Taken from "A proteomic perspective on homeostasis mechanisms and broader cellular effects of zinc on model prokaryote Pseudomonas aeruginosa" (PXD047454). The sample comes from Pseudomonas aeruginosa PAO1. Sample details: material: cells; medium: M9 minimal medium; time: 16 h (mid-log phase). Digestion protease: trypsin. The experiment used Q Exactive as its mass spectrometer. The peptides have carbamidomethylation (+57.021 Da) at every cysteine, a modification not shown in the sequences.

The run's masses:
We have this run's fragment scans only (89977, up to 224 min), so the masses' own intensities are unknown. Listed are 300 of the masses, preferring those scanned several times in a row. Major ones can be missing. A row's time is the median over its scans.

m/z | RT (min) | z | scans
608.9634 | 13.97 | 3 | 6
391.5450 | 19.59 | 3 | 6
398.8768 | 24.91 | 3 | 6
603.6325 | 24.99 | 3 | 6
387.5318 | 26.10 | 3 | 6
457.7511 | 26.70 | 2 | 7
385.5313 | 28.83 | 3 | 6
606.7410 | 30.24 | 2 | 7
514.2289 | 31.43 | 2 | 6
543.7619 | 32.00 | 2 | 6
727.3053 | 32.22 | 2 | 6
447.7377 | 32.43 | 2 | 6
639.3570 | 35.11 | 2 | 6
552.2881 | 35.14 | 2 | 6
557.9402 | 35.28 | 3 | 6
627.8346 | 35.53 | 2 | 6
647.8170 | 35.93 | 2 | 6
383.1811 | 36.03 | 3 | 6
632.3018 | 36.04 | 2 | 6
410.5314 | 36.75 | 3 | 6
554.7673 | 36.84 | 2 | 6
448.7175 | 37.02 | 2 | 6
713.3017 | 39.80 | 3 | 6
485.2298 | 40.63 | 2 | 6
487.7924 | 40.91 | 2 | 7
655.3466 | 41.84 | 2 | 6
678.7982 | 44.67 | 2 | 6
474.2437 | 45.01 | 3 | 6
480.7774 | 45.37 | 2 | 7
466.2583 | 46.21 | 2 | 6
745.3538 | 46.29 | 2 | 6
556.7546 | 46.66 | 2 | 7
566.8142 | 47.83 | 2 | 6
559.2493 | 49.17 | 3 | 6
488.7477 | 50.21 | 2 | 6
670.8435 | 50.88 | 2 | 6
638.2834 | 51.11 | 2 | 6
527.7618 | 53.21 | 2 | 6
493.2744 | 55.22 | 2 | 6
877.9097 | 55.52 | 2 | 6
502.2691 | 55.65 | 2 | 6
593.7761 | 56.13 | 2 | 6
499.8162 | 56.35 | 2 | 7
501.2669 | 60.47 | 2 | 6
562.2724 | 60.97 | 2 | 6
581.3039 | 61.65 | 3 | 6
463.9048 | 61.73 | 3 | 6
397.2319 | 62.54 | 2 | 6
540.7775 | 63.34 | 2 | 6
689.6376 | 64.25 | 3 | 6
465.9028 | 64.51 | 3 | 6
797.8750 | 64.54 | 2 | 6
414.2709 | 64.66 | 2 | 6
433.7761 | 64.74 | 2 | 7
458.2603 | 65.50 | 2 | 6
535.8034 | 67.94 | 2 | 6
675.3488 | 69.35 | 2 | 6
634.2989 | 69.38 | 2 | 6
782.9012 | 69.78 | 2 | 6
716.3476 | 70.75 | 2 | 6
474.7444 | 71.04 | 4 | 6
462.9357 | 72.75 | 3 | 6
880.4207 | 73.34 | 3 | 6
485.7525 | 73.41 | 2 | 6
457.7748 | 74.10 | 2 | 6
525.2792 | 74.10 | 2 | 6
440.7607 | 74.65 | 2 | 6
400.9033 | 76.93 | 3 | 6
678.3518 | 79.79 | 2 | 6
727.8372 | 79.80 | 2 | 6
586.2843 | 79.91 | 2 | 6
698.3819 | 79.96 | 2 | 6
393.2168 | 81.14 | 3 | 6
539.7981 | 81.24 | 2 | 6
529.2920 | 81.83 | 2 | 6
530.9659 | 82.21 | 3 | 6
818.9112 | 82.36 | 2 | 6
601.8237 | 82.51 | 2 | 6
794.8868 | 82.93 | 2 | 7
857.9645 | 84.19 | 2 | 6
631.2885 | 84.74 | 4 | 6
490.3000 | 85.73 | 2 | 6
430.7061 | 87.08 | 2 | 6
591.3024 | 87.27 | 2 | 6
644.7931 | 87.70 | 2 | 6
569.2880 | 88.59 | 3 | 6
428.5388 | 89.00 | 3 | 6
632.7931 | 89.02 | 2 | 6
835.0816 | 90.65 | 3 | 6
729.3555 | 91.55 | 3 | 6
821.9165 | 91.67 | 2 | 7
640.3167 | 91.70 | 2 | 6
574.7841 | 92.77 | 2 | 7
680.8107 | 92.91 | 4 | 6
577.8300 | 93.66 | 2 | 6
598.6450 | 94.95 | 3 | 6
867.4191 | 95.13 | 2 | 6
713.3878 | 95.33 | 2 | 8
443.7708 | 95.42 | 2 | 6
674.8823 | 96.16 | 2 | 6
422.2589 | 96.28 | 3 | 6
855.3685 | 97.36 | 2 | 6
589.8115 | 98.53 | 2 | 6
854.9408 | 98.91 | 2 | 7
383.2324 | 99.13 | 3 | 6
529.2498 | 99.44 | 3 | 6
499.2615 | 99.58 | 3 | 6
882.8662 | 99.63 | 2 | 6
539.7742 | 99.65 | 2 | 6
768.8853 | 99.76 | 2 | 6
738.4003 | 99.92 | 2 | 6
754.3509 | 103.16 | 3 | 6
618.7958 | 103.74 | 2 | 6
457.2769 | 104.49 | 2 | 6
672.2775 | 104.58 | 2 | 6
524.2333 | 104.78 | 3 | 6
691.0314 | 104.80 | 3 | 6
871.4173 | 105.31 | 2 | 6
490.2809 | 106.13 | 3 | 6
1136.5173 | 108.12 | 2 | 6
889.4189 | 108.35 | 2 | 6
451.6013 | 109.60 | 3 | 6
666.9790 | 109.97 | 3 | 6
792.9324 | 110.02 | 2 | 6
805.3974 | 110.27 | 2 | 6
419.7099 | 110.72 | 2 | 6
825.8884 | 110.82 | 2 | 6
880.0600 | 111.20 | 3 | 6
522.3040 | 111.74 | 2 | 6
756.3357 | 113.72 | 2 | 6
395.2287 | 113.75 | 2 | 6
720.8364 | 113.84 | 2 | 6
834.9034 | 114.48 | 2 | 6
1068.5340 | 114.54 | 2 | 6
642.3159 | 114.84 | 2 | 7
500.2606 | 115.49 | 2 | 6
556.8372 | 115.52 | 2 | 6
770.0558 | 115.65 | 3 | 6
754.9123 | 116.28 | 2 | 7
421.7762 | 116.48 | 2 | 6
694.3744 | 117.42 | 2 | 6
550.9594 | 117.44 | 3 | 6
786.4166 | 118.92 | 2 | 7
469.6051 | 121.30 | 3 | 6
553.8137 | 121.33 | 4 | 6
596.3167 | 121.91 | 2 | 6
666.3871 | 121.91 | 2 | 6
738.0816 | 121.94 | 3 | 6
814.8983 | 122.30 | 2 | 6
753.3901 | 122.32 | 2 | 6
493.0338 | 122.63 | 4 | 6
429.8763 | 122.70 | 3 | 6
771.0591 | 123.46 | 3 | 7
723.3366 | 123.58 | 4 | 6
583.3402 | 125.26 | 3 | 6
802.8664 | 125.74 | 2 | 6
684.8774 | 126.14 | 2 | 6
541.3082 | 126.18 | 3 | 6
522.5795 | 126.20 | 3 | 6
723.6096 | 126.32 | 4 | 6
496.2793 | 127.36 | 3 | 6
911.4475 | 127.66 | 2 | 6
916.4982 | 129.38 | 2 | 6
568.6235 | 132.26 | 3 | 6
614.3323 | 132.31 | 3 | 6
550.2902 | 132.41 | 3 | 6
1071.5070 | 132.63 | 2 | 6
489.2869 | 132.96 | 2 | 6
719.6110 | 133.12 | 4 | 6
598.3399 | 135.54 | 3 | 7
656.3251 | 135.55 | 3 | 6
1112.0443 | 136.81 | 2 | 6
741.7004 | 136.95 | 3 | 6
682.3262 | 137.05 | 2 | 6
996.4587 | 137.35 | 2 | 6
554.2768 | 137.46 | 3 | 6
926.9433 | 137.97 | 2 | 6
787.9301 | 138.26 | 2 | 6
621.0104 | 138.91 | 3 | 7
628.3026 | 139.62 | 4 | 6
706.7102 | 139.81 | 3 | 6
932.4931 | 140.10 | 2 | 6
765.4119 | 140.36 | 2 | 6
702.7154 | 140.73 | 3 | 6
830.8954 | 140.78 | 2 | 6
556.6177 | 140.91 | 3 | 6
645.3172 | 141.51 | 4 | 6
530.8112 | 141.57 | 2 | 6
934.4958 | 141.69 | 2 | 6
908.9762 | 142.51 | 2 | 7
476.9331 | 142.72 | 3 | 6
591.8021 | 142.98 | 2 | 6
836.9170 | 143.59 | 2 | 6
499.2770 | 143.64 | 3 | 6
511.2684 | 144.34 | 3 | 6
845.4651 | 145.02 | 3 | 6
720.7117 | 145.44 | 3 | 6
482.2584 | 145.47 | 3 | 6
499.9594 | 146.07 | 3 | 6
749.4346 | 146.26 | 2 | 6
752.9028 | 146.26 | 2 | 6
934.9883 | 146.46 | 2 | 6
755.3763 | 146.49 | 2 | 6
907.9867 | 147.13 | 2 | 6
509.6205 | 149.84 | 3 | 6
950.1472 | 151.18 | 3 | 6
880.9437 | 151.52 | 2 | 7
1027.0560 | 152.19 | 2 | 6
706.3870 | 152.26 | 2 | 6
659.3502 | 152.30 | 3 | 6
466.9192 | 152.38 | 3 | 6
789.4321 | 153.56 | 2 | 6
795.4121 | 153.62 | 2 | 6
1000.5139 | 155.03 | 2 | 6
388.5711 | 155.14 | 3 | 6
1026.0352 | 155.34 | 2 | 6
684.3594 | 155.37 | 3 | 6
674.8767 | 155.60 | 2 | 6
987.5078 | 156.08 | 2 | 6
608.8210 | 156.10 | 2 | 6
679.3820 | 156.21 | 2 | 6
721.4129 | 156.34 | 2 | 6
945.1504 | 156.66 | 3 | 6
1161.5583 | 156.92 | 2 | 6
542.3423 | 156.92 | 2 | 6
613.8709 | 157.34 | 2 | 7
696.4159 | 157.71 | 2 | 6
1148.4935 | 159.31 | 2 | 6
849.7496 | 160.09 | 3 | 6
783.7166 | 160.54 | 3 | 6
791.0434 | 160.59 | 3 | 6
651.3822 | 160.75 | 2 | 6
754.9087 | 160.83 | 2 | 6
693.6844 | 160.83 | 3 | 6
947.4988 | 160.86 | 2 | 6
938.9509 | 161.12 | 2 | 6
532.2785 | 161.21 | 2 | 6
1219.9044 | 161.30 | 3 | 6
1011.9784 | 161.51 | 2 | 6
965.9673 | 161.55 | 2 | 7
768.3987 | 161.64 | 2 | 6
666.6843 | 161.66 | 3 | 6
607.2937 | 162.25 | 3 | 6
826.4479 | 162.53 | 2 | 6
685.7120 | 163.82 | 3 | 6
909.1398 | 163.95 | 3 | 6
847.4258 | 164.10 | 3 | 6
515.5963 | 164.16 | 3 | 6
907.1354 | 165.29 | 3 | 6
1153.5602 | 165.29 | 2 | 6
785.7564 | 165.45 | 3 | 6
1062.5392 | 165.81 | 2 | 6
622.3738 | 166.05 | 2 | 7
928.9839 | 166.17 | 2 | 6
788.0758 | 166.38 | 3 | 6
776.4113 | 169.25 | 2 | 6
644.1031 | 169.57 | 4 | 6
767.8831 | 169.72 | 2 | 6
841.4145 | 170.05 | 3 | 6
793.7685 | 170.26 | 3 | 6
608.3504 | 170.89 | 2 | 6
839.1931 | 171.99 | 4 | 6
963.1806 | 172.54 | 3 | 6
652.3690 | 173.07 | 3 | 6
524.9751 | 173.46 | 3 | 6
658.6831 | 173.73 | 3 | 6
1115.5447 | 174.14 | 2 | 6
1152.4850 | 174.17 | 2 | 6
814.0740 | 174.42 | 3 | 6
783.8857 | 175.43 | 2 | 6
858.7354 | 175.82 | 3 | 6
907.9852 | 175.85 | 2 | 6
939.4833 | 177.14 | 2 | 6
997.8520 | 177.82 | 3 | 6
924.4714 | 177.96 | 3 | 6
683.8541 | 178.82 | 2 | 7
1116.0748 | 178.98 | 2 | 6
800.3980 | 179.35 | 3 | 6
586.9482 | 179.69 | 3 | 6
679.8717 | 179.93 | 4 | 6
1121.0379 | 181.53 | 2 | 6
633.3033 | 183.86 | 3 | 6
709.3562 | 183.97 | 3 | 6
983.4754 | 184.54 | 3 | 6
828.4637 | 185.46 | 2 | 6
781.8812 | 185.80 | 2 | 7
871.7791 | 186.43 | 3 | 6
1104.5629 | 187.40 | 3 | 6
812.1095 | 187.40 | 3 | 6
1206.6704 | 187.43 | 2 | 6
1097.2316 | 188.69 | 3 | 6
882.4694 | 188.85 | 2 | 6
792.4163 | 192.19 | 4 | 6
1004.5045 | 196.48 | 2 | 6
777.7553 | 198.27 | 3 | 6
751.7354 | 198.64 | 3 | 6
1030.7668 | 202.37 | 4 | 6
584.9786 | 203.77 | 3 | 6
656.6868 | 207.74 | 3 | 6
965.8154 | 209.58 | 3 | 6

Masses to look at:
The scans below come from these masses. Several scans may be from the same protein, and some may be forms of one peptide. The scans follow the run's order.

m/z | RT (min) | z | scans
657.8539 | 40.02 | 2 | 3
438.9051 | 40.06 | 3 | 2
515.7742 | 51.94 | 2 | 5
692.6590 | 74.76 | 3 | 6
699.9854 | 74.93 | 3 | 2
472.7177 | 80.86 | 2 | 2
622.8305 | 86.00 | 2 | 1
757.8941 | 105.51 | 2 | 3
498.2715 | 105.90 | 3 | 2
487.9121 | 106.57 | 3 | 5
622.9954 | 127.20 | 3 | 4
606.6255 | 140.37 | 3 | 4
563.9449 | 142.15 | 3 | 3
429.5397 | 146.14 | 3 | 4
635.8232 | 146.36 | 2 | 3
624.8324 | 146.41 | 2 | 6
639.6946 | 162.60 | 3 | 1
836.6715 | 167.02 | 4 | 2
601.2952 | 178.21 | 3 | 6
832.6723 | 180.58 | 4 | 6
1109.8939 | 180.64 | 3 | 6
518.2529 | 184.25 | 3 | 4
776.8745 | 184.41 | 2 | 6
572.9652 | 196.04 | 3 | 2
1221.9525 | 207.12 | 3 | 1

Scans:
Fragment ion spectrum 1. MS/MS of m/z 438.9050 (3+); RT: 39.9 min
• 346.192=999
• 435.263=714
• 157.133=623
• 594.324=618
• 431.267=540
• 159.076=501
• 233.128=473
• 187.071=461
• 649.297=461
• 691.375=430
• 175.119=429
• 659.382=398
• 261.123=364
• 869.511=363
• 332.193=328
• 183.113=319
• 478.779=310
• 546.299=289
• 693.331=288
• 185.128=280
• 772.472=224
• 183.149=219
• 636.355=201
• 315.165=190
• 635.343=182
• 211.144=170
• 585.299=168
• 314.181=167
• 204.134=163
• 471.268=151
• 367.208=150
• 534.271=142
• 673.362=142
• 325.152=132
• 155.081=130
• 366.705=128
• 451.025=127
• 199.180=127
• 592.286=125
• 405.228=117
Explained peaks: 175.119 is y1 +R, 431.267 is y3 +KQ, 546.299 is y4 +D, 659.382 is y5 +I, 772.472 is y6 +L, 869.511 is y7 +P, 435.263 is y7++, 478.779 is y8++ +S, 187.071 is b2 +GE, 159.076 is a2
Candidate peptides:
  GEATSPLIDKQR [99%]

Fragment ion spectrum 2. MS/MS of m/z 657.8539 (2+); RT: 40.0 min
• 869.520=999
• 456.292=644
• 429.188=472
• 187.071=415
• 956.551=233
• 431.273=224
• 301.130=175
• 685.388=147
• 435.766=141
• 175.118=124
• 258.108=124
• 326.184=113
Same neutral mass as scan 1, in a different charge state and at about the same time. Shared peaks include that scan's b2, y1, y3 and y7.
Explained peaks: 175.118 is y1 +R, 431.273 is y3 +KQ, 869.520 is y7, 956.551 is y8 +S, 187.071 is b2 +GE, 258.108 is b3 +A
Candidate peptides:
  GEATSPLIDKQR [99%]

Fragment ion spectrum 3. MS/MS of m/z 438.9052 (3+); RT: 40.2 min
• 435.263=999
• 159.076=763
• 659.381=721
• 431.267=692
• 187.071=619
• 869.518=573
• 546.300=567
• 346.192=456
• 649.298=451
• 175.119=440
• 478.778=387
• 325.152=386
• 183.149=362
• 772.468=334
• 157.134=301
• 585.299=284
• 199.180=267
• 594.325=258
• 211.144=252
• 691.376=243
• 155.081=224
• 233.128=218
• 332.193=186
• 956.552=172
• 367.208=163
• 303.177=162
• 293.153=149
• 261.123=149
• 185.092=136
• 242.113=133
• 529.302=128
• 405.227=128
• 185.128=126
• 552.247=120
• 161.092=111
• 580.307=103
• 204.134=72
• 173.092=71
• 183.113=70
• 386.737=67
Same neutral mass as scan 2, in a different charge state and at about the same time. Recurring here: that scan's b2, y1, y3, y7 and y8.
Explained peaks: 175.119 is y1 +R, 303.177 is y2 +Q, 431.267 is y3 +K, 546.300 is y4 +D, 659.381 is y5 +I, 772.468 is y6 +L, 386.737 is y6++, 869.518 is y7 +P, 435.263 is y7++, 956.552 is y8 +S, 478.778 is y8++, 529.302 is y9++ +T, 187.071 is b2 +GE, 159.076 is a2, 155.081 is int AT-H2O, 173.092 is int AT, 183.149 is int PL-CO, 185.092 is int SP, 211.144 is int PL
Candidate peptides:
  GEATSPLIDKQR [99%]

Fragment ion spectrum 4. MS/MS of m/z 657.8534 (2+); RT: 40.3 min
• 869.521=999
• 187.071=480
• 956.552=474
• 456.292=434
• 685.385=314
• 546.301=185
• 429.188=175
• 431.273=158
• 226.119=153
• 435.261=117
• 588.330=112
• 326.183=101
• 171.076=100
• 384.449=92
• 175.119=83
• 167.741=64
The same neutral mass as scan 1, at another charge and at about the same time. Recurring here: scan 1's b2, y1, y3, y4, y7 and y7++.
Explained peaks: 175.119 is y1 +R, 431.273 is y3 +KQ, 546.301 is y4 +D, 869.521 is y7 +PLI, 435.261 is y7++, 956.552 is y8 +S, 187.071 is b2 +GE
Candidate peptides:
  GEATSPLIDKQR [99%]

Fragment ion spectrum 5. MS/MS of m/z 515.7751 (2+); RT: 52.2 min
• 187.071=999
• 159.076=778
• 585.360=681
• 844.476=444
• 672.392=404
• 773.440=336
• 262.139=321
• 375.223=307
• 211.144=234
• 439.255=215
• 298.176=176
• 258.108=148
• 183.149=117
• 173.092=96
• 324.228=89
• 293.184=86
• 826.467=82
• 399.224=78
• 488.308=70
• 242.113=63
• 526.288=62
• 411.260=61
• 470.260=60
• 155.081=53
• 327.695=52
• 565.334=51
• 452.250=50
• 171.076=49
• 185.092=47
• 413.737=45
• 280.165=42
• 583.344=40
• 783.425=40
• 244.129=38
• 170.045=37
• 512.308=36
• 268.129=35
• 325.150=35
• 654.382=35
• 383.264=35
Compared with scan 4, the neutral mass is about 284.16 Da lighter. Recurring here: scan 4's b2. Shifted by that mass, divided by the ion's charge: scan 4's y4 to 262.139 (y2 here), y7 to 585.360 (y5 here), y7++ to 293.184 (y5++ here), y8 to 672.392 (y6 here).
Explained peaks: 262.139 is y2 +DK, 375.223 is y3 +I, 488.308 is y4 +L, 585.360 is y5 +P, 293.184 is y5++, 672.392 is y6 +S, 773.440 is y7 +T, 844.476 is y8 +A, 187.071 is b2 +GE, 258.108 is b3 +A, 244.129 is y2-H2O, 654.382 is y6-H2O, 327.695 is y6-H2O++, 826.467 is y8-H2O, 413.737 is y8-H2O++, 159.076 is a2, 155.081 is int AT-H2O, 173.092 is int AT, 183.149 is int PL-CO, 185.092 is int SP, 211.144 is int PL, 280.165 is int SPL-H2O, 298.176 is int SPL, 324.228 is int PLI, 399.224 is int TSPL, 411.260 is int SPLI, 439.255 is int PLID
Candidate peptides:
  GEATSPLIDK [99%]

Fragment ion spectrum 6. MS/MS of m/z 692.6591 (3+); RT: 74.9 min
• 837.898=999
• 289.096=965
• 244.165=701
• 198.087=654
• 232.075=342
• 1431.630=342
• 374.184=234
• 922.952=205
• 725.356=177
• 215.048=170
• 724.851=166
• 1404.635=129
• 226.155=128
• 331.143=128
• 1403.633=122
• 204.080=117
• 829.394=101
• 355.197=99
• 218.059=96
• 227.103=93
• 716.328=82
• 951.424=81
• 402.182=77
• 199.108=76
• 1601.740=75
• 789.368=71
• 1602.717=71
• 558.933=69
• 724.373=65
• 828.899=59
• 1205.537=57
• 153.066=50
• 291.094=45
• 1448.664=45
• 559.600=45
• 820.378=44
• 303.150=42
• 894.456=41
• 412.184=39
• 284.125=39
Explained peaks: 244.165 is y2 +PK, 951.424 is y8, 724.851 is y13++, 789.368 is y14++ +E, 837.898 is y15++ +P, 922.952 is y17++ +GL, 232.075 is b2 +AC, 289.096 is b3 +G, 402.182 is b4 +L, 226.155 is y2-H2O, 355.197 is y3-H2O, 828.899 is y15-H2O++, 204.080 is a2, 374.184 is a4, 199.108 is int PE-CO, 218.059 is int CG, 227.103 is int PE, 284.125 is int PEG, 331.143 is int CGL, 412.184 is int PEGQ, 725.356 is y13++ 13C, 829.394 is y15-H2O++ 13C
Candidate peptides:
  ACGLPEGQGVRPGTYCEPK [90%]

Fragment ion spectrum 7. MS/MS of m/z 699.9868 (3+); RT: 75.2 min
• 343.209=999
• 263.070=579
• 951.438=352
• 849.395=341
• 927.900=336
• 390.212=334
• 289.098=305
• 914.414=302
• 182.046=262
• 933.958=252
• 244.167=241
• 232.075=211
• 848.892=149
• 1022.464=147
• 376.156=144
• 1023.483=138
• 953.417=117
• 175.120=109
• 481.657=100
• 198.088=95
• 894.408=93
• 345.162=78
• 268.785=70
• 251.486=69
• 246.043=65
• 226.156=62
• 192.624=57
Explained peaks: 244.167 is y2 +PK, 951.438 is y8, 848.892 is y15++, 933.958 is y17++ +GL, 232.075 is b2 +AC, 289.098 is b3 +G, 927.900 is b17++, 226.156 is y2-H2O
Candidate peptides:
  ACGLPEGQGVRPGTYCEPK and a sodium ion in place of a proton (+21.982 Da), position not fixed by the fragments [40%]

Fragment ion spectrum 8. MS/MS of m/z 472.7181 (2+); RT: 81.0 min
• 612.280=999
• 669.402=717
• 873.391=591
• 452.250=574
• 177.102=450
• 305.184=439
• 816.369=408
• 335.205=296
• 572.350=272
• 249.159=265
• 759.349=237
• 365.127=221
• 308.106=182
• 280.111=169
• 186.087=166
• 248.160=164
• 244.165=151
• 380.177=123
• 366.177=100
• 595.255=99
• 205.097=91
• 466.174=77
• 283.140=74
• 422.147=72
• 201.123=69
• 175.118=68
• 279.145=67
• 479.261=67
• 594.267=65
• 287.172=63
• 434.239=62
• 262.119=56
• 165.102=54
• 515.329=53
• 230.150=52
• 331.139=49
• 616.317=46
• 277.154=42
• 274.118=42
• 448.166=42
Explained peaks: 248.160 is y2 +TK, 305.184 is y3 +G, 452.250 is y4 +F, 612.280 is y5 +C, 759.349 is y6 +F, 380.177 is y6++, 816.369 is y7 +G, 873.391 is y8 +G, 186.087 is b3 +AGG, 230.150 is y2-H2O, 287.172 is y3-H2O, 434.239 is y4-H2O, 594.267 is y5-H2O, 595.255 is y5-NH3, 177.102 is int GF-CO, 205.097 is int GF, 262.119 is int GGF, 280.111 is int FC-CO, 308.106 is int FC, 365.127 is int GFC, 422.147 is int GGFC, 466.174 is int CFGT
Candidate peptides:
  AGGFCFGTK [99%]

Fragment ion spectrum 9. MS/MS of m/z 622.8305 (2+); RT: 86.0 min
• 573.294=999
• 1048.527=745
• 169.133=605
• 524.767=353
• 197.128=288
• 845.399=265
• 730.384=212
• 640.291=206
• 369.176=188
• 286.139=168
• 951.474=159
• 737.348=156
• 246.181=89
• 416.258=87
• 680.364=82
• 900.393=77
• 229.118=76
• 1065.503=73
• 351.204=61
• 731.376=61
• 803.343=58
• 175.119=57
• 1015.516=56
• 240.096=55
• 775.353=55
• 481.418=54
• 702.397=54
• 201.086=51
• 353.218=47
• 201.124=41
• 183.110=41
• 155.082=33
Explained peaks: 246.181 is y2 +VK, 680.364 is y6, 951.474 is y9 +GVD, 1048.527 is y10 +P, 524.767 is y10++, 573.294 is y11++ +P, 197.128 is b2 +VP, 351.204 is b4 +PG, 169.133 is a2, 155.082 is int PG, 201.086 is int EA, 369.176 is int PGVD
Candidate peptides:
  VPPGVDEAAYVK [99%]

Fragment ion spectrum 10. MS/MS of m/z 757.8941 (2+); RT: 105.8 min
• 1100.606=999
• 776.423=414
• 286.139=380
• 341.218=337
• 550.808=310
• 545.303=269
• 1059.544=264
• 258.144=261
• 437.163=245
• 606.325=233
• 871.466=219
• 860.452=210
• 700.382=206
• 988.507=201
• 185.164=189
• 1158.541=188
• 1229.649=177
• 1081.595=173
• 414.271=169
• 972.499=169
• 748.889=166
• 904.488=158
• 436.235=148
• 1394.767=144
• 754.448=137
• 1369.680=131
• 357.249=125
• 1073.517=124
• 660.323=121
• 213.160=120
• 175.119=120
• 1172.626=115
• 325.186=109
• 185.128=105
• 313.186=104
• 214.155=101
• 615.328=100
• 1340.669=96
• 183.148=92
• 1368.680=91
Explained peaks: no assignments
Candidate peptides: no peptide assigned

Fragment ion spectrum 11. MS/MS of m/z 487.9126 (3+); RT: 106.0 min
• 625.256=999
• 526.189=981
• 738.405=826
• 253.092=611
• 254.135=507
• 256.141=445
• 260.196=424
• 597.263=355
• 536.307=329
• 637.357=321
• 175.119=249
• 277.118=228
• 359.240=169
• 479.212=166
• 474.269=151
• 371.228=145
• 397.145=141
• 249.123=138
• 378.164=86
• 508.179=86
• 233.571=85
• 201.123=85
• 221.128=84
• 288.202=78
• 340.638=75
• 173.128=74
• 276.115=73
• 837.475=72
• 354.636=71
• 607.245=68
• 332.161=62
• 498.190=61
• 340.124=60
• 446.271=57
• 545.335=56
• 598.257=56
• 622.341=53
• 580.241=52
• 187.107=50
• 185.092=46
Explained peaks: 260.196 is y2 +LK, 536.307 is y4 +FE, 637.357 is y5 +T, 738.405 is y6 +T, 837.475 is y7 +V, 253.092 is b2 +HD, 340.124 is b3 +S, 397.145 is b4 +G, 526.189 is b5 +E, 625.256 is b6 +V, 371.228 is y3-H2O, 508.179 is b5-H2O, 607.245 is b6-H2O, 498.190 is a5, 597.263 is a6, 173.128 is int VT-CO, 201.123 is int VT, 221.128 is int TF-CO, 249.123 is int TF, 277.118 is int FE, 378.164 is int TFE, 479.212 is int TTFE
Candidate peptides:
  HDSGEVVTTFELK [99%]

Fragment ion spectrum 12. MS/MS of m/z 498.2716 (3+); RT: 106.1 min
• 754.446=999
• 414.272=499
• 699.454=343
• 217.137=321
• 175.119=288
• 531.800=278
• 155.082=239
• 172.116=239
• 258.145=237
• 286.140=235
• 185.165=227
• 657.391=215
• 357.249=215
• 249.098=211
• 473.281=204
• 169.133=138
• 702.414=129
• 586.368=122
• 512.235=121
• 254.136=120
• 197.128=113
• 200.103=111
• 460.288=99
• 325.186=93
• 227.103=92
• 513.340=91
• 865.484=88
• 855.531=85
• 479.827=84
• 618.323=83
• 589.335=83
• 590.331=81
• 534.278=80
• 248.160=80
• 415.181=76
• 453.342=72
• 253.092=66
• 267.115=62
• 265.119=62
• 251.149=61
Explained peaks: 357.249 is y3 +PLK, 414.272 is y4 +G, 513.340 is y5 +V, 657.391 is y7 +GS, 754.446 is y8 +P, 286.140 is b3 +DGI, 415.181 is b4 +E, 512.235 is b5 +P, 865.484 is y9-NH3, 258.145 is a3, 325.186 is int PVQ
Candidate peptides:
  DGIEPVQPGSVGPLK [99%]

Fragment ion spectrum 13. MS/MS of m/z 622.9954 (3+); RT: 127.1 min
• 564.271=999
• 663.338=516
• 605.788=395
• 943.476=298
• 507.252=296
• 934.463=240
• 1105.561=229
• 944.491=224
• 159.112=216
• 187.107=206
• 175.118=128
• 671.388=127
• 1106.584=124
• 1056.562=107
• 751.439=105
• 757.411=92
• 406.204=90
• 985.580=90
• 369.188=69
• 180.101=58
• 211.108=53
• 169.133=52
Explained peaks: 175.118 is y1 +R, 406.204 is y4 +GSS, 507.252 is y5 +T, 564.271 is y6 +G, 663.338 is y7 +V, 934.463 is y10 +GDV, 671.388 is b7, 1105.561 is b11
Candidate peptides:
  AKGFPVAYVGDVVGTGSSR [90%]

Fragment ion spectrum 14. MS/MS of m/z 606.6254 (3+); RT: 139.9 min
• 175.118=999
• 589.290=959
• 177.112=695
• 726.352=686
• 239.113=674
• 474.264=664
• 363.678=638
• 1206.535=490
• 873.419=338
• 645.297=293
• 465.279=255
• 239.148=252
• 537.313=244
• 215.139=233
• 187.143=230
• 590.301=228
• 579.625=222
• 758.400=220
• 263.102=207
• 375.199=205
Explained peaks: 175.118 is y1 +R, 375.199 is y3 +AE, 474.264 is y4 +V, 589.290 is y5 +D, 726.352 is y6 +H, 363.678 is y6++, 873.419 is y7 +F, 1206.535 is y10 +FDA, 239.113 is b2 +HT, 465.279 is b4 +LL, 187.143 is int TL-CO, 215.139 is int TL, 263.102 is int FD
Candidate peptides:
  HTLLM(ox)FDAFHDVAER [99%]

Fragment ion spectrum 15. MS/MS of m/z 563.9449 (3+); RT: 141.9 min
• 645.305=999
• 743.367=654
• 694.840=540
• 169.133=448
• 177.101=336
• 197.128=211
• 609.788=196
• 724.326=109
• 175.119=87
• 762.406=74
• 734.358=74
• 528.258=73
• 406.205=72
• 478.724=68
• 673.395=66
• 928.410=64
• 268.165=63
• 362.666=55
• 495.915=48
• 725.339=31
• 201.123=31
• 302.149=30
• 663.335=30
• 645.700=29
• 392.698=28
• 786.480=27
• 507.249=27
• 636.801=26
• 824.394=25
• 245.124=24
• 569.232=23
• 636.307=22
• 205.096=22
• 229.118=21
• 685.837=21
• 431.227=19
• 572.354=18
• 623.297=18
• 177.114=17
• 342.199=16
Relative to scan 13, this peptide measures about 177.15 Da lighter. The peaks in common include that scan's y1, y4, y5 and y7. Moved by the same mass: scan 13's b11 to 928.410 (b9 here).
Explained peaks: 175.119 is y1 +R, 406.205 is y4 +GSS, 507.249 is y5 +T, 663.335 is y7 +VG, 762.406 is y8 +V, 478.724 is y10++ +GD(na), 528.258 is y11++ +V, 609.788 is y12++ +Y, 645.305 is y13++ +A, 694.840 is y14++ +V, 743.367 is y15++ +P, 495.915 is y15+++, 205.096 is b2 +GF, 302.149 is b3 +P, 928.410 is b9, 245.124 is y2-NH3, 636.307 is y13-H2O++, 685.837 is y14-H2O++, 734.358 is y15-H2O++, 177.101 is a2, 169.133 is int PV-CO, 197.128 is int PV, 268.165 is int PVA, 431.227 is int PVAY
Candidate peptides:
  GFPVAYVGDVVGTGSSR with a sodium ion in place of a proton (+21.982 Da); the site is not settled [90%]

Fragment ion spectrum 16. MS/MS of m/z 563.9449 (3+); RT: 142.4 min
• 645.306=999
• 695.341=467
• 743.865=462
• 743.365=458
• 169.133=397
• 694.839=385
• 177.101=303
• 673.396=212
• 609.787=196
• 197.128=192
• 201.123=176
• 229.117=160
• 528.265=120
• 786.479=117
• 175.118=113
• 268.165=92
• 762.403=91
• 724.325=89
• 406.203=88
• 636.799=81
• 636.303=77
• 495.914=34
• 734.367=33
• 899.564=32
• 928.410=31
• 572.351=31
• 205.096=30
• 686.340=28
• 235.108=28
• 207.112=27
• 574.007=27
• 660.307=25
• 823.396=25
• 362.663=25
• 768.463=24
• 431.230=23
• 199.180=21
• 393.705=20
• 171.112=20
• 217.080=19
Same precursor as scan 15. Recurring here: that scan's y1, y4, y8, y12++, y13++, y14++, y15++ and y15+++.
Explained peaks: 175.118 is y1 +R, 406.203 is y4 +GSS, 762.403 is y8, 609.787 is y12++, 645.306 is y13++ +A, 694.839 is y14++ +V, 743.365 is y15++ +P, 495.914 is y15+++, 205.096 is b2 +GF, 928.410 is b9, 636.303 is y13-H2O++, 734.367 is y15-H2O++, 177.101 is a2, 169.133 is int PV-CO, 171.112 is int VA, 197.128 is int PV, 207.112 is int AY-CO, 235.108 is int AY, 268.165 is int PVA, 431.230 is int PVAY, 636.799 is y13-H2O++ 13C, 695.341 is y14++ 13C, 743.865 is y15++ 13C
Candidate peptides:
  GFPVAYVGDVVGTGSSR + a sodium ion in place of a proton (+21.982 Da) (site open) [90%]

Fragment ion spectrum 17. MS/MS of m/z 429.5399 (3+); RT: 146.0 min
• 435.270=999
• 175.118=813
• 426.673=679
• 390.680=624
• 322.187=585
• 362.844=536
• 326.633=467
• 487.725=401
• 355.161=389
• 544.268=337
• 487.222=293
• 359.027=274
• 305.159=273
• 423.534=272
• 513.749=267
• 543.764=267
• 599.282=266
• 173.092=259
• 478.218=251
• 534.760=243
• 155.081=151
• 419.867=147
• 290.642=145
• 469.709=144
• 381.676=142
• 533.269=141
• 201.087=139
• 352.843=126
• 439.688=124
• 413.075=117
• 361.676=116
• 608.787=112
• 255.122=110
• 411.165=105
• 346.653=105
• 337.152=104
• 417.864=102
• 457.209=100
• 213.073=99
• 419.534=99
Explained peaks: 175.118 is y1 +R, 322.187 is y2 +F, 435.270 is y3 +L, 487.222 is y9++, 543.764 is y10++ +L, 362.844 is y10+++, 201.087 is b2 +AE, 305.159 is y2-NH3, 478.218 is y9-H2O++, 534.760 is y10-H2O++, 599.282 is y11-H2O++, 173.092 is a2, 423.534 is precursor-H2O+++, 544.268 is y10++ 13C
Candidate peptides:
  AELGLGASDLFR with a calcium ion in place of two protons (+37.947 Da); the site is not settled [40%]

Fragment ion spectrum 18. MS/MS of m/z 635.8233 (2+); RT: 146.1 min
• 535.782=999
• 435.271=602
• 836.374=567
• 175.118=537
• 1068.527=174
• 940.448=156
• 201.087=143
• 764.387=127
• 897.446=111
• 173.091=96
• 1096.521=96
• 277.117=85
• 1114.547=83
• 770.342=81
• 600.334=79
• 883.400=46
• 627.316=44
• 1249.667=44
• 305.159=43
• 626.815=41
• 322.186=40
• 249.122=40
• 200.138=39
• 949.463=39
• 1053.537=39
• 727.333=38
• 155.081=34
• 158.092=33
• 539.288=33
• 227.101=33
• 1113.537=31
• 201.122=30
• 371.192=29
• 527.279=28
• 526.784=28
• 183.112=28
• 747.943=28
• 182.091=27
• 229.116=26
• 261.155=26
Explained peaks: 175.118 is y1 +R, 322.186 is y2 +F, 435.271 is y3 +L, 535.782 is y10++, 201.087 is b2 +AE, 371.192 is b4 +LG, 836.374 is b9, 949.463 is b10 +L, 1096.521 is b11 +F, 158.092 is y1-NH3, 305.159 is y2-NH3, 770.342 is y7-NH3, 940.448 is y9-NH3, 1053.537 is y10-NH3, 173.091 is a2, 1068.527 is a11, 626.815 is precursor-H2O++, 627.316 is precursor-NH3++
Candidate peptides:
  AELGLGASDLFR + a sodium ion in place of a proton (+21.982 Da) (site open) [40%]

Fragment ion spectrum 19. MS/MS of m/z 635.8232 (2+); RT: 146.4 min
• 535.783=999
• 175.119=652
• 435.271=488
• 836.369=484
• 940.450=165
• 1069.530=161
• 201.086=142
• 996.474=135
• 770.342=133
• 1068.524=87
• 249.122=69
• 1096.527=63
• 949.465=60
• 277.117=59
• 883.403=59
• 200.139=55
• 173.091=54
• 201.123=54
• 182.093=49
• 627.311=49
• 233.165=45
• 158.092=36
Explained peaks: no assignments
Candidate peptides: not identified

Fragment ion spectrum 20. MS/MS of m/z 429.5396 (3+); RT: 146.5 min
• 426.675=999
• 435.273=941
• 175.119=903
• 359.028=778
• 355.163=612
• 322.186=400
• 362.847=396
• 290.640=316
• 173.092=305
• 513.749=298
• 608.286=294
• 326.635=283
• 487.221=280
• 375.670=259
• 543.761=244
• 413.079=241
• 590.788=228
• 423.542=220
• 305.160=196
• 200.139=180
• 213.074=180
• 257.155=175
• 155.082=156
Explained peaks: 175.119 is y1 +R, 322.186 is y2 +F, 435.273 is y3 +L, 487.221 is y9++, 543.761 is y10++ +L, 362.847 is y10+++, 608.286 is y11++ +E, 305.160 is y2-NH3, 173.092 is a2, 423.542 is precursor-H2O+++
Candidate peptides:
  AELGLGASDLFR, carrying a calcium ion in place of two protons (+37.947 Da) at an undetermined site [90%]

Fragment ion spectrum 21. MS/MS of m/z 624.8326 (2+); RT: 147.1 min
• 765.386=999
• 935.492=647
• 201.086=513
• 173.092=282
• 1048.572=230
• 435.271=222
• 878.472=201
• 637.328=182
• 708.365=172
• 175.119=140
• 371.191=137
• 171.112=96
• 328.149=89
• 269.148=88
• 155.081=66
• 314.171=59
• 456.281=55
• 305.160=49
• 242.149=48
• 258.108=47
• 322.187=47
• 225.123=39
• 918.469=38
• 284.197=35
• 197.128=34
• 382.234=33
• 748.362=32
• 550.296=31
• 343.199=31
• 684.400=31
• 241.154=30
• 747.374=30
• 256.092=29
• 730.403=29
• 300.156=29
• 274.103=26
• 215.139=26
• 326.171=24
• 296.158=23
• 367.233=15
Relative to scan 20, the neutral mass is about 37.95 Da lighter. Shared peaks include that scan's y1, y2 and y3.
Explained peaks: 175.119 is y1 +R, 322.187 is y2 +F, 435.271 is y3 +L, 550.296 is y4 +D, 637.328 is y5 +S, 708.365 is y6 +A, 765.386 is y7 +G, 878.472 is y8 +L, 935.492 is y9 +G, 1048.572 is y10 +L, 201.086 is b2 +AE, 314.171 is b3 +L, 371.191 is b4 +G, 305.160 is y2-NH3, 747.374 is y7-H2O, 748.362 is y7-NH3, 918.469 is y9-NH3, 296.158 is b3-H2O, 173.092 is a2, 343.199 is a4, 171.112 is int LG, 242.149 is int LGA, 256.092 is int ASD-H2O, 274.103 is int ASD, 284.197 is int LGL, 300.156 is int ELG
Candidate peptides:
  AELGLGASDLFR [99%]

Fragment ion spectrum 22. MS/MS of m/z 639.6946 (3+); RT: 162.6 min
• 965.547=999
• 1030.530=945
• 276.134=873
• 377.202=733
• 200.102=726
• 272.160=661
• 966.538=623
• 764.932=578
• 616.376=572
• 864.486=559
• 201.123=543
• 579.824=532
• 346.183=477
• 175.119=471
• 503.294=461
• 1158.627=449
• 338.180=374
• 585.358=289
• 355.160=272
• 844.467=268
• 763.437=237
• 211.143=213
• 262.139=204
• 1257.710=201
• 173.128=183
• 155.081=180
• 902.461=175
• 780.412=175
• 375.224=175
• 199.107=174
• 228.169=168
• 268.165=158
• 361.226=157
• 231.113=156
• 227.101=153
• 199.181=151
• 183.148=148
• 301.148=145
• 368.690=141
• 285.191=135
Relative to scan 5, this peptide measures about 886.53 Da heavier. The peaks in common include scan 5's y2, y3, y5 and y8.
Explained peaks: 262.139 is y2 +DK, 375.224 is y3 +I, 585.358 is y5 +PL, 844.467 is y8 +ATS, 1030.530 is y10 +GE, 1158.627 is y11 +K, 579.824 is y11++, 1257.710 is y12 +V, 764.932 is y15++ +SAI, 276.134 is b3 +AGF, 272.160 is int LSA, 285.191 is int VKG
Candidate peptides:
  AGFLSAIVKGEATSPLIDK [99%]

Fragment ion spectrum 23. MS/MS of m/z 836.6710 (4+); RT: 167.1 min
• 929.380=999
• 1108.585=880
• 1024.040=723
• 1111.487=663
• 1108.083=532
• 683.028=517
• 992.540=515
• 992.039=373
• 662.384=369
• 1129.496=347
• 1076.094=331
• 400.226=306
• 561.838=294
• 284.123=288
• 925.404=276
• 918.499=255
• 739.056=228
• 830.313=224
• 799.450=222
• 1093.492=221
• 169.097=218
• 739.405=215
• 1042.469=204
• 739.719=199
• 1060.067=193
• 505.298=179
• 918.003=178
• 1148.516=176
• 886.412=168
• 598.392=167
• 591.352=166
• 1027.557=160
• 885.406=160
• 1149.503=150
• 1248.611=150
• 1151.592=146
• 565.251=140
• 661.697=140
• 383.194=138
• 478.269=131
Explained peaks: 478.269 is y4, 591.352 is y5 +L, 662.384 is y6 +A, 799.450 is y7 +H, 400.226 is y7++, 505.298 is y9++ +PL, 561.838 is y10++ +I, 918.003 is y16++, 1024.040 is y18++ +PD, 683.028 is y18+++, 1108.083 is y20++ +PA, 739.056 is y20+++, 1151.592 is y21++ +S, 383.194 is b4, 929.380 is b9, 1042.469 is b10 +L, 1129.496 is b11 +S, 1111.487 is b21++, 598.392 is y6-CH4SO, 992.039 is y18-CH4SO++, 169.097 is int PA, 284.123 is int PGE, 918.499 is y16++ 13C, 992.540 is y18-CH4SO++ 13C, 1108.585 is y20++ 13C
Candidate peptides:
  VPGETNTDDLSPAPDAWSRPDIPLHALAM(ox)LK [90%]

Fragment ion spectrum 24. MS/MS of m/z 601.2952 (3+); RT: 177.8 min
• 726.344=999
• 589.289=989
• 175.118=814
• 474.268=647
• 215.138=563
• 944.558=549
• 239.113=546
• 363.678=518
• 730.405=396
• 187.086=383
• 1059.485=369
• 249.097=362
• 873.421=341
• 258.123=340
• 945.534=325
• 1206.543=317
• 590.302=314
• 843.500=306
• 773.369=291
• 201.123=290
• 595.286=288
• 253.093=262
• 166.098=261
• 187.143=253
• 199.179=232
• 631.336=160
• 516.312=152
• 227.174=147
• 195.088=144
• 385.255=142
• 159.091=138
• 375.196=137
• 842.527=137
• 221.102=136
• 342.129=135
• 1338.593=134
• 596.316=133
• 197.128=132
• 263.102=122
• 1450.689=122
Relative to scan 14, the neutral mass is about 15.99 Da lighter. Recurring here: that scan's y1, y3, y4, y5, y6, y6++, y7 and y10.
Explained peaks: 175.118 is y1 +R, 375.196 is y3 +AE, 474.268 is y4 +V, 589.289 is y5 +D, 726.344 is y6 +H, 363.678 is y6++, 873.421 is y7 +F, 1059.485 is y9 +DA, 1206.543 is y10 +F, 1450.689 is y12 +LM, 239.113 is b2 +HT, 596.316 is b5 +LLM, 773.369 is y13-H2O++, 221.102 is b2-H2O, 595.286 is precursor-H2O+++, 187.143 is int TL-CO, 197.128 is int TL-H2O, 199.179 is int LL-CO, 215.138 is int TL, 227.174 is int LL, 253.093 is int HD, 263.102 is int FD
Candidate peptides:
  HTLLMFDAFHDVAER [99%]

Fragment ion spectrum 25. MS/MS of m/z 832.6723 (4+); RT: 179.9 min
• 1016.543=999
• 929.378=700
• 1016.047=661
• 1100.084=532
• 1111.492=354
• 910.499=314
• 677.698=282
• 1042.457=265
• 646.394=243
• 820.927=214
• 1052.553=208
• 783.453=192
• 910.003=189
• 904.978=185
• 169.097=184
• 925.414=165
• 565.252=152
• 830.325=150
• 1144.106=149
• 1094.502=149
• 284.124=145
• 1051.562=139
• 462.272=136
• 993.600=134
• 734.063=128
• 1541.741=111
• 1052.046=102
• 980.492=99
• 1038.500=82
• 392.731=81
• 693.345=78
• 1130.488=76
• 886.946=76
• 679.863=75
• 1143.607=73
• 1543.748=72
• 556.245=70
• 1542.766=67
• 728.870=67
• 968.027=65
Compared with scan 23, the neutral mass is about 15.99 Da lighter. Recurring here: scan 23's b9, b10 and b21++. Moved by the same mass, divided by the ion's charge: that scan's y4 to 462.272, y6 to 646.394, y7 to 783.453, y16++ to 910.003, y18++ to 1016.047.
Explained peaks: 462.272 is y4, 646.394 is y6 +AL, 783.453 is y7 +H, 993.600 is y9 +PL, 910.003 is y16++, 1016.047 is y18++ +PD, 677.698 is y18+++, 1051.562 is y19++ +A, 1100.084 is y20++ +P, 1143.607 is y21++ +S, 929.378 is b9, 1042.457 is b10 +L, 1111.492 is b21++, 169.097 is int PA, 284.124 is int PGE, 910.499 is y16++ 13C, 1016.543 is y18++ 13C, 1144.106 is y21++ 13C
Candidate peptides:
  VPGETNTDDLSPAPDAWSRPDIPLHALAMLK [90%]

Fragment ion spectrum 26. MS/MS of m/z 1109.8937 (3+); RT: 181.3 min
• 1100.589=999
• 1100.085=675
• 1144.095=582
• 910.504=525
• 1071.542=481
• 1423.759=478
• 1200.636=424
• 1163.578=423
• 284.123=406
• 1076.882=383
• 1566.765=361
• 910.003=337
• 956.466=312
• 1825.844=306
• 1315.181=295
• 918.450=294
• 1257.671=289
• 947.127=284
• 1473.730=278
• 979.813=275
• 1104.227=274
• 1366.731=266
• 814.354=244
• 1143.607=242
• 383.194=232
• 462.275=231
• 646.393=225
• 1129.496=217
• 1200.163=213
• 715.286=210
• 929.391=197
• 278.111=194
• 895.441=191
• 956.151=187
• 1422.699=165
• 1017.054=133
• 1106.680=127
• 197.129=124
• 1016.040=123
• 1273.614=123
The same neutral mass as scan 25, at another charge. Recurring here: that scan's b9, y4, y6, y16++, y18++, y20++ and y21++.
Explained peaks: 462.275 is y4, 646.393 is y6 +AL, 1106.680 is y10, 910.003 is y16++, 1016.040 is y18++ +PD, 1100.085 is y20++ +PA, 1143.607 is y21++ +S, 1200.163 is y22++ +L, 1257.671 is y23++ +D, 1315.181 is y24++ +D, 1422.699 is y26++ +NT, 197.129 is b2 +VP, 383.194 is b4 +GE, 814.354 is b8, 929.391 is b9 +D, 1129.496 is b11 +LS, 1104.227 is precursor-NH3+++, 284.123 is int PGE, 910.504 is y16++ 13C, 1100.589 is y20++ 13C
Candidate peptides:
  VPGETNTDDLSPAPDAWSRPDIPLHALAMLK [90%]

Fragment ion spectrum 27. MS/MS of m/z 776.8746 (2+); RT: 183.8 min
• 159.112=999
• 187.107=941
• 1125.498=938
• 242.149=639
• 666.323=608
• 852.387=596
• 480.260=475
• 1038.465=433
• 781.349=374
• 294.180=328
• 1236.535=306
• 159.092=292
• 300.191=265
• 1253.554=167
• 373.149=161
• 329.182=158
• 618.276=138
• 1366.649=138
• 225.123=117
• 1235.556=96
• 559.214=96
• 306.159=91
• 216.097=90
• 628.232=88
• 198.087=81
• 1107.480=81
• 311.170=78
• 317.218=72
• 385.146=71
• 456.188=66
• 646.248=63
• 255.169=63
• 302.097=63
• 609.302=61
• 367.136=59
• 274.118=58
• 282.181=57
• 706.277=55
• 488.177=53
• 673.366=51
Explained peaks: 294.180 is y2 +FK, 480.260 is y3 +W, 609.302 is y4 +E, 666.323 is y5 +G, 781.349 is y6 +D, 852.387 is y7 +A, 1038.465 is y8 +W, 1125.498 is y9 +S, 1253.554 is y10 +Q, 1366.649 is y11 +L, 187.107 is b2 +SV, 300.191 is b3 +L, 1107.480 is y9-H2O, 1235.556 is y10-H2O, 1236.535 is y10-NH3, 618.276 is y10-H2O++, 282.181 is b3-H2O, 159.112 is a2, 198.087 is int QS-H2O, 216.097 is int QS, 242.149 is int LQ, 274.118 is int SW, 302.097 is int DGE, 311.170 is int LQS-H2O, 329.182 is int LQS, 373.149 is int WAD, 488.177 is int DGEW, 159.092 is imm. W
Candidate peptides:
  SVLQSWADGEWFK [99%]

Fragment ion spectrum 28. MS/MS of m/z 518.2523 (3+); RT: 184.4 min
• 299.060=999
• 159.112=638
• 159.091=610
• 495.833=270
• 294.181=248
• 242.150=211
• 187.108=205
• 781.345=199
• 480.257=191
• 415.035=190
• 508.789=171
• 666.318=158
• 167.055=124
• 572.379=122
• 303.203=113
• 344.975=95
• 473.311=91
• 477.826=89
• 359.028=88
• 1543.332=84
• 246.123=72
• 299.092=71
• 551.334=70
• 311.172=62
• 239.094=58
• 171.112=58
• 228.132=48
The same neutral mass as scan 27, in a different charge state. Recurring here: scan 27's b2, y2, y3, y5 and y6.
Explained peaks: 294.181 is y2 +FK, 480.257 is y3 +W, 666.318 is y5 +GE, 781.345 is y6 +D, 187.108 is b2 +SV, 159.112 is a2, 242.150 is int LQ, 159.091 is imm. W
Candidate peptides:
  SVLQSWADGEWFK [90%]

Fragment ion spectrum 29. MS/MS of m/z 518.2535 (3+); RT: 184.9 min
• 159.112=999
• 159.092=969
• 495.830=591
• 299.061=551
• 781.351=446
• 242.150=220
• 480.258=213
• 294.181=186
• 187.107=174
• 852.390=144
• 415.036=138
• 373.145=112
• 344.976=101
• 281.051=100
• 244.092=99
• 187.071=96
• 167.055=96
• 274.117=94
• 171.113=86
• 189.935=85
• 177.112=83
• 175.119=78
Same precursor as scan 28. Shared peaks include that scan's b2, y2, y3 and y6.
Explained peaks: 294.181 is y2 +FK, 480.258 is y3 +W, 781.351 is y6 +DGE, 852.390 is y7 +A, 187.107 is b2 +SV, 159.112 is a2, 187.071 is int AD, 242.150 is int LQ, 244.092 is int ADG, 274.117 is int SW, 159.092 is imm. W
Candidate peptides:
  SVLQSWADGEWFK [90%]

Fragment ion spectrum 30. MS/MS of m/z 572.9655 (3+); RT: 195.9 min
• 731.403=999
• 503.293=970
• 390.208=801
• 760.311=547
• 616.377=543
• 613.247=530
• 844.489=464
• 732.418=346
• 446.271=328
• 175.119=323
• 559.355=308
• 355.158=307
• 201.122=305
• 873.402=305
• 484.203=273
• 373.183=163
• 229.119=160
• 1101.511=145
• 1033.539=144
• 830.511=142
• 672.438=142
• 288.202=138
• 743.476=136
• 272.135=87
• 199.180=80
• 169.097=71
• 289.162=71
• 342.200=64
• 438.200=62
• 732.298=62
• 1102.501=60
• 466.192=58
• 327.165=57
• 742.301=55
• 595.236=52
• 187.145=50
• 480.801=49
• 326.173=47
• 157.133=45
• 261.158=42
Explained peaks: 175.119 is y1 +R, 289.162 is y2 +N, 390.208 is y3 +T, 503.293 is y4 +I, 616.377 is y5 +L, 731.403 is y6 +D, 844.489 is y7 +L, 169.097 is b2 +PA, 355.158 is b4 +GE, 484.203 is b5 +E, 613.247 is b6 +E, 760.311 is b7 +F, 873.402 is b8 +L, 1101.511 is b10 +LD, 272.135 is y2-NH3, 373.183 is y3-NH3, 466.192 is b5-H2O, 595.236 is b6-H2O, 742.301 is b7-H2O, 327.165 is a4, 201.122 is int LD-CO, 229.119 is int LD, 261.158 is int FL, 342.200 is int LLD
Candidate peptides:
  PAGEEEFLLDLITNR [99%]

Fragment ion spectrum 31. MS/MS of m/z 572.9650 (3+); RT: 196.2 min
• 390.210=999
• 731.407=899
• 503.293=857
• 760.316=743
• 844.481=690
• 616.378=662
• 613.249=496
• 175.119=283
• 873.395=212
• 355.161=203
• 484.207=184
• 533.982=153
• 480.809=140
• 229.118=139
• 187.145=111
Same precursor as scan 30 and at about the same time. Shared peaks include that scan's b7, b8, y1, y3, y4, y5, y6 and y7.
Explained peaks: 175.119 is y1 +R, 390.210 is y3 +TN, 503.293 is y4 +I, 616.378 is y5 +L, 731.407 is y6 +D, 844.481 is y7 +L, 355.161 is b4, 484.207 is b5 +E, 613.249 is b6 +E, 760.316 is b7 +F, 873.395 is b8 +L, 229.118 is int LD
Candidate peptides:
  PAGEEEFLLDLITNR [99%]

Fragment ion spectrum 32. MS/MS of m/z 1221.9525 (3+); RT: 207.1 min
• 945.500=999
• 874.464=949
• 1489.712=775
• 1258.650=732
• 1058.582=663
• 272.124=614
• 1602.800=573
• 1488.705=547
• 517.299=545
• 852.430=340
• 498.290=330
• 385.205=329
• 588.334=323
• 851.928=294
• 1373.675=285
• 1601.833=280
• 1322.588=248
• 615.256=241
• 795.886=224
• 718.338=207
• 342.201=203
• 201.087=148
Explained peaks: 517.299 is y4, 588.334 is y5 +A, 874.464 is y8 +NTA, 945.500 is y9 +A, 1058.582 is y10 +L, 1258.650 is y12 +AE, 1373.675 is y13 +D, 1488.705 is y14 +D, 1601.833 is y15 +L, 272.124 is b3 +AAE, 385.205 is b4 +L, 498.290 is b5 +L, 1322.588 is b13, 1489.712 is b15-NH3, 201.087 is int AE, 342.201 is int LVE
Candidate peptides:
  AAELLGTM(ox)QGGYNIATLVELLDDAELANTAAEQLK at M+1 [90%]

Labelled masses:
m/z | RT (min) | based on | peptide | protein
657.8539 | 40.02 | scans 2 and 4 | GEATSPLIDKQR | acnB
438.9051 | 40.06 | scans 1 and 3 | GEATSPLIDKQR | acnB
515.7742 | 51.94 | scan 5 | GEATSPLIDK | acnB
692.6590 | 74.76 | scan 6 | ACGLPEGQGVRPGTYCEPK | acnB
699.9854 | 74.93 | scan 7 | ACGLPEGQGVRPGTYCEPK, carrying a sodium ion in place of a proton (+21.982 Da) at an undetermined site (only a guess) | acnB, if the peptide is right
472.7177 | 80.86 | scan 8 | AGGFCFGTK | acnB
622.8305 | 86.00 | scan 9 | VPPGVDEAAYVK | acnB
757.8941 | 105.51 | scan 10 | not assigned | -
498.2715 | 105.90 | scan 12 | DGIEPVQPGSVGPLK | acnB
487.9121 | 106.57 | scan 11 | HDSGEVVTTFELK | acnB
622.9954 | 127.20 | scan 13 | AKGFPVAYVGDVVGTGSSR | acnB
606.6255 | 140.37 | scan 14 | HTLLM(ox)FDAFHDVAER | acnB
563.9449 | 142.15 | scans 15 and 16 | GFPVAYVGDVVGTGSSR, carrying a sodium ion in place of a proton (+21.982 Da) at an undetermined site | acnB
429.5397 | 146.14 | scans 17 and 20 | AELGLGASDLFR plus a calcium ion in place of two protons (+37.947 Da), site not determined | acnB
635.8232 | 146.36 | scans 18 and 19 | AELGLGASDLFR with a sodium ion in place of a proton (+21.982 Da) (unlocalised) (only a guess) | acnB, if the peptide is right
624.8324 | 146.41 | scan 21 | AELGLGASDLFR | acnB
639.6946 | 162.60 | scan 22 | AGFLSAIVKGEATSPLIDK | acnB
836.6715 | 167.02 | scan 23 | VPGETNTDDLSPAPDAWSRPDIPLHALAM(ox)LK | acnB
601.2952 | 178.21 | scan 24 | HTLLMFDAFHDVAER | acnB
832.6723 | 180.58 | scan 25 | VPGETNTDDLSPAPDAWSRPDIPLHALAMLK | acnB
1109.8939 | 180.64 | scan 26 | VPGETNTDDLSPAPDAWSRPDIPLHALAMLK | acnB
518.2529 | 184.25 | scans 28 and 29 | SVLQSWADGEWFK | acnB
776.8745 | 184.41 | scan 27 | SVLQSWADGEWFK | acnB
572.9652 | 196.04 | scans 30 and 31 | PAGEEEFLLDLITNR | acnB
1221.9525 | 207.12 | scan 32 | AAELLGTM(ox)QGGYNIATLVELLDDAELANTAAEQLK at M+1 | acnB

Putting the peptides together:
- Scans 1, 2, 3, 4, 5, 6, 8, 9, 11, 12, 13, 14, 15, 16, 20, 21, 22, 23, 24, 25, 26, 27, 28, 29, 30, 31 and 32: 16 peptides of Aconitate hydratase B (acnB, Q9I2V5). These scans cover residues 38-135, 145-157, 173-203, 207-221, 228-246, 269-277, 319-331, 359-370 and 392-410 of its 869 residues. Scans 7, 17 and 18 may belong here too.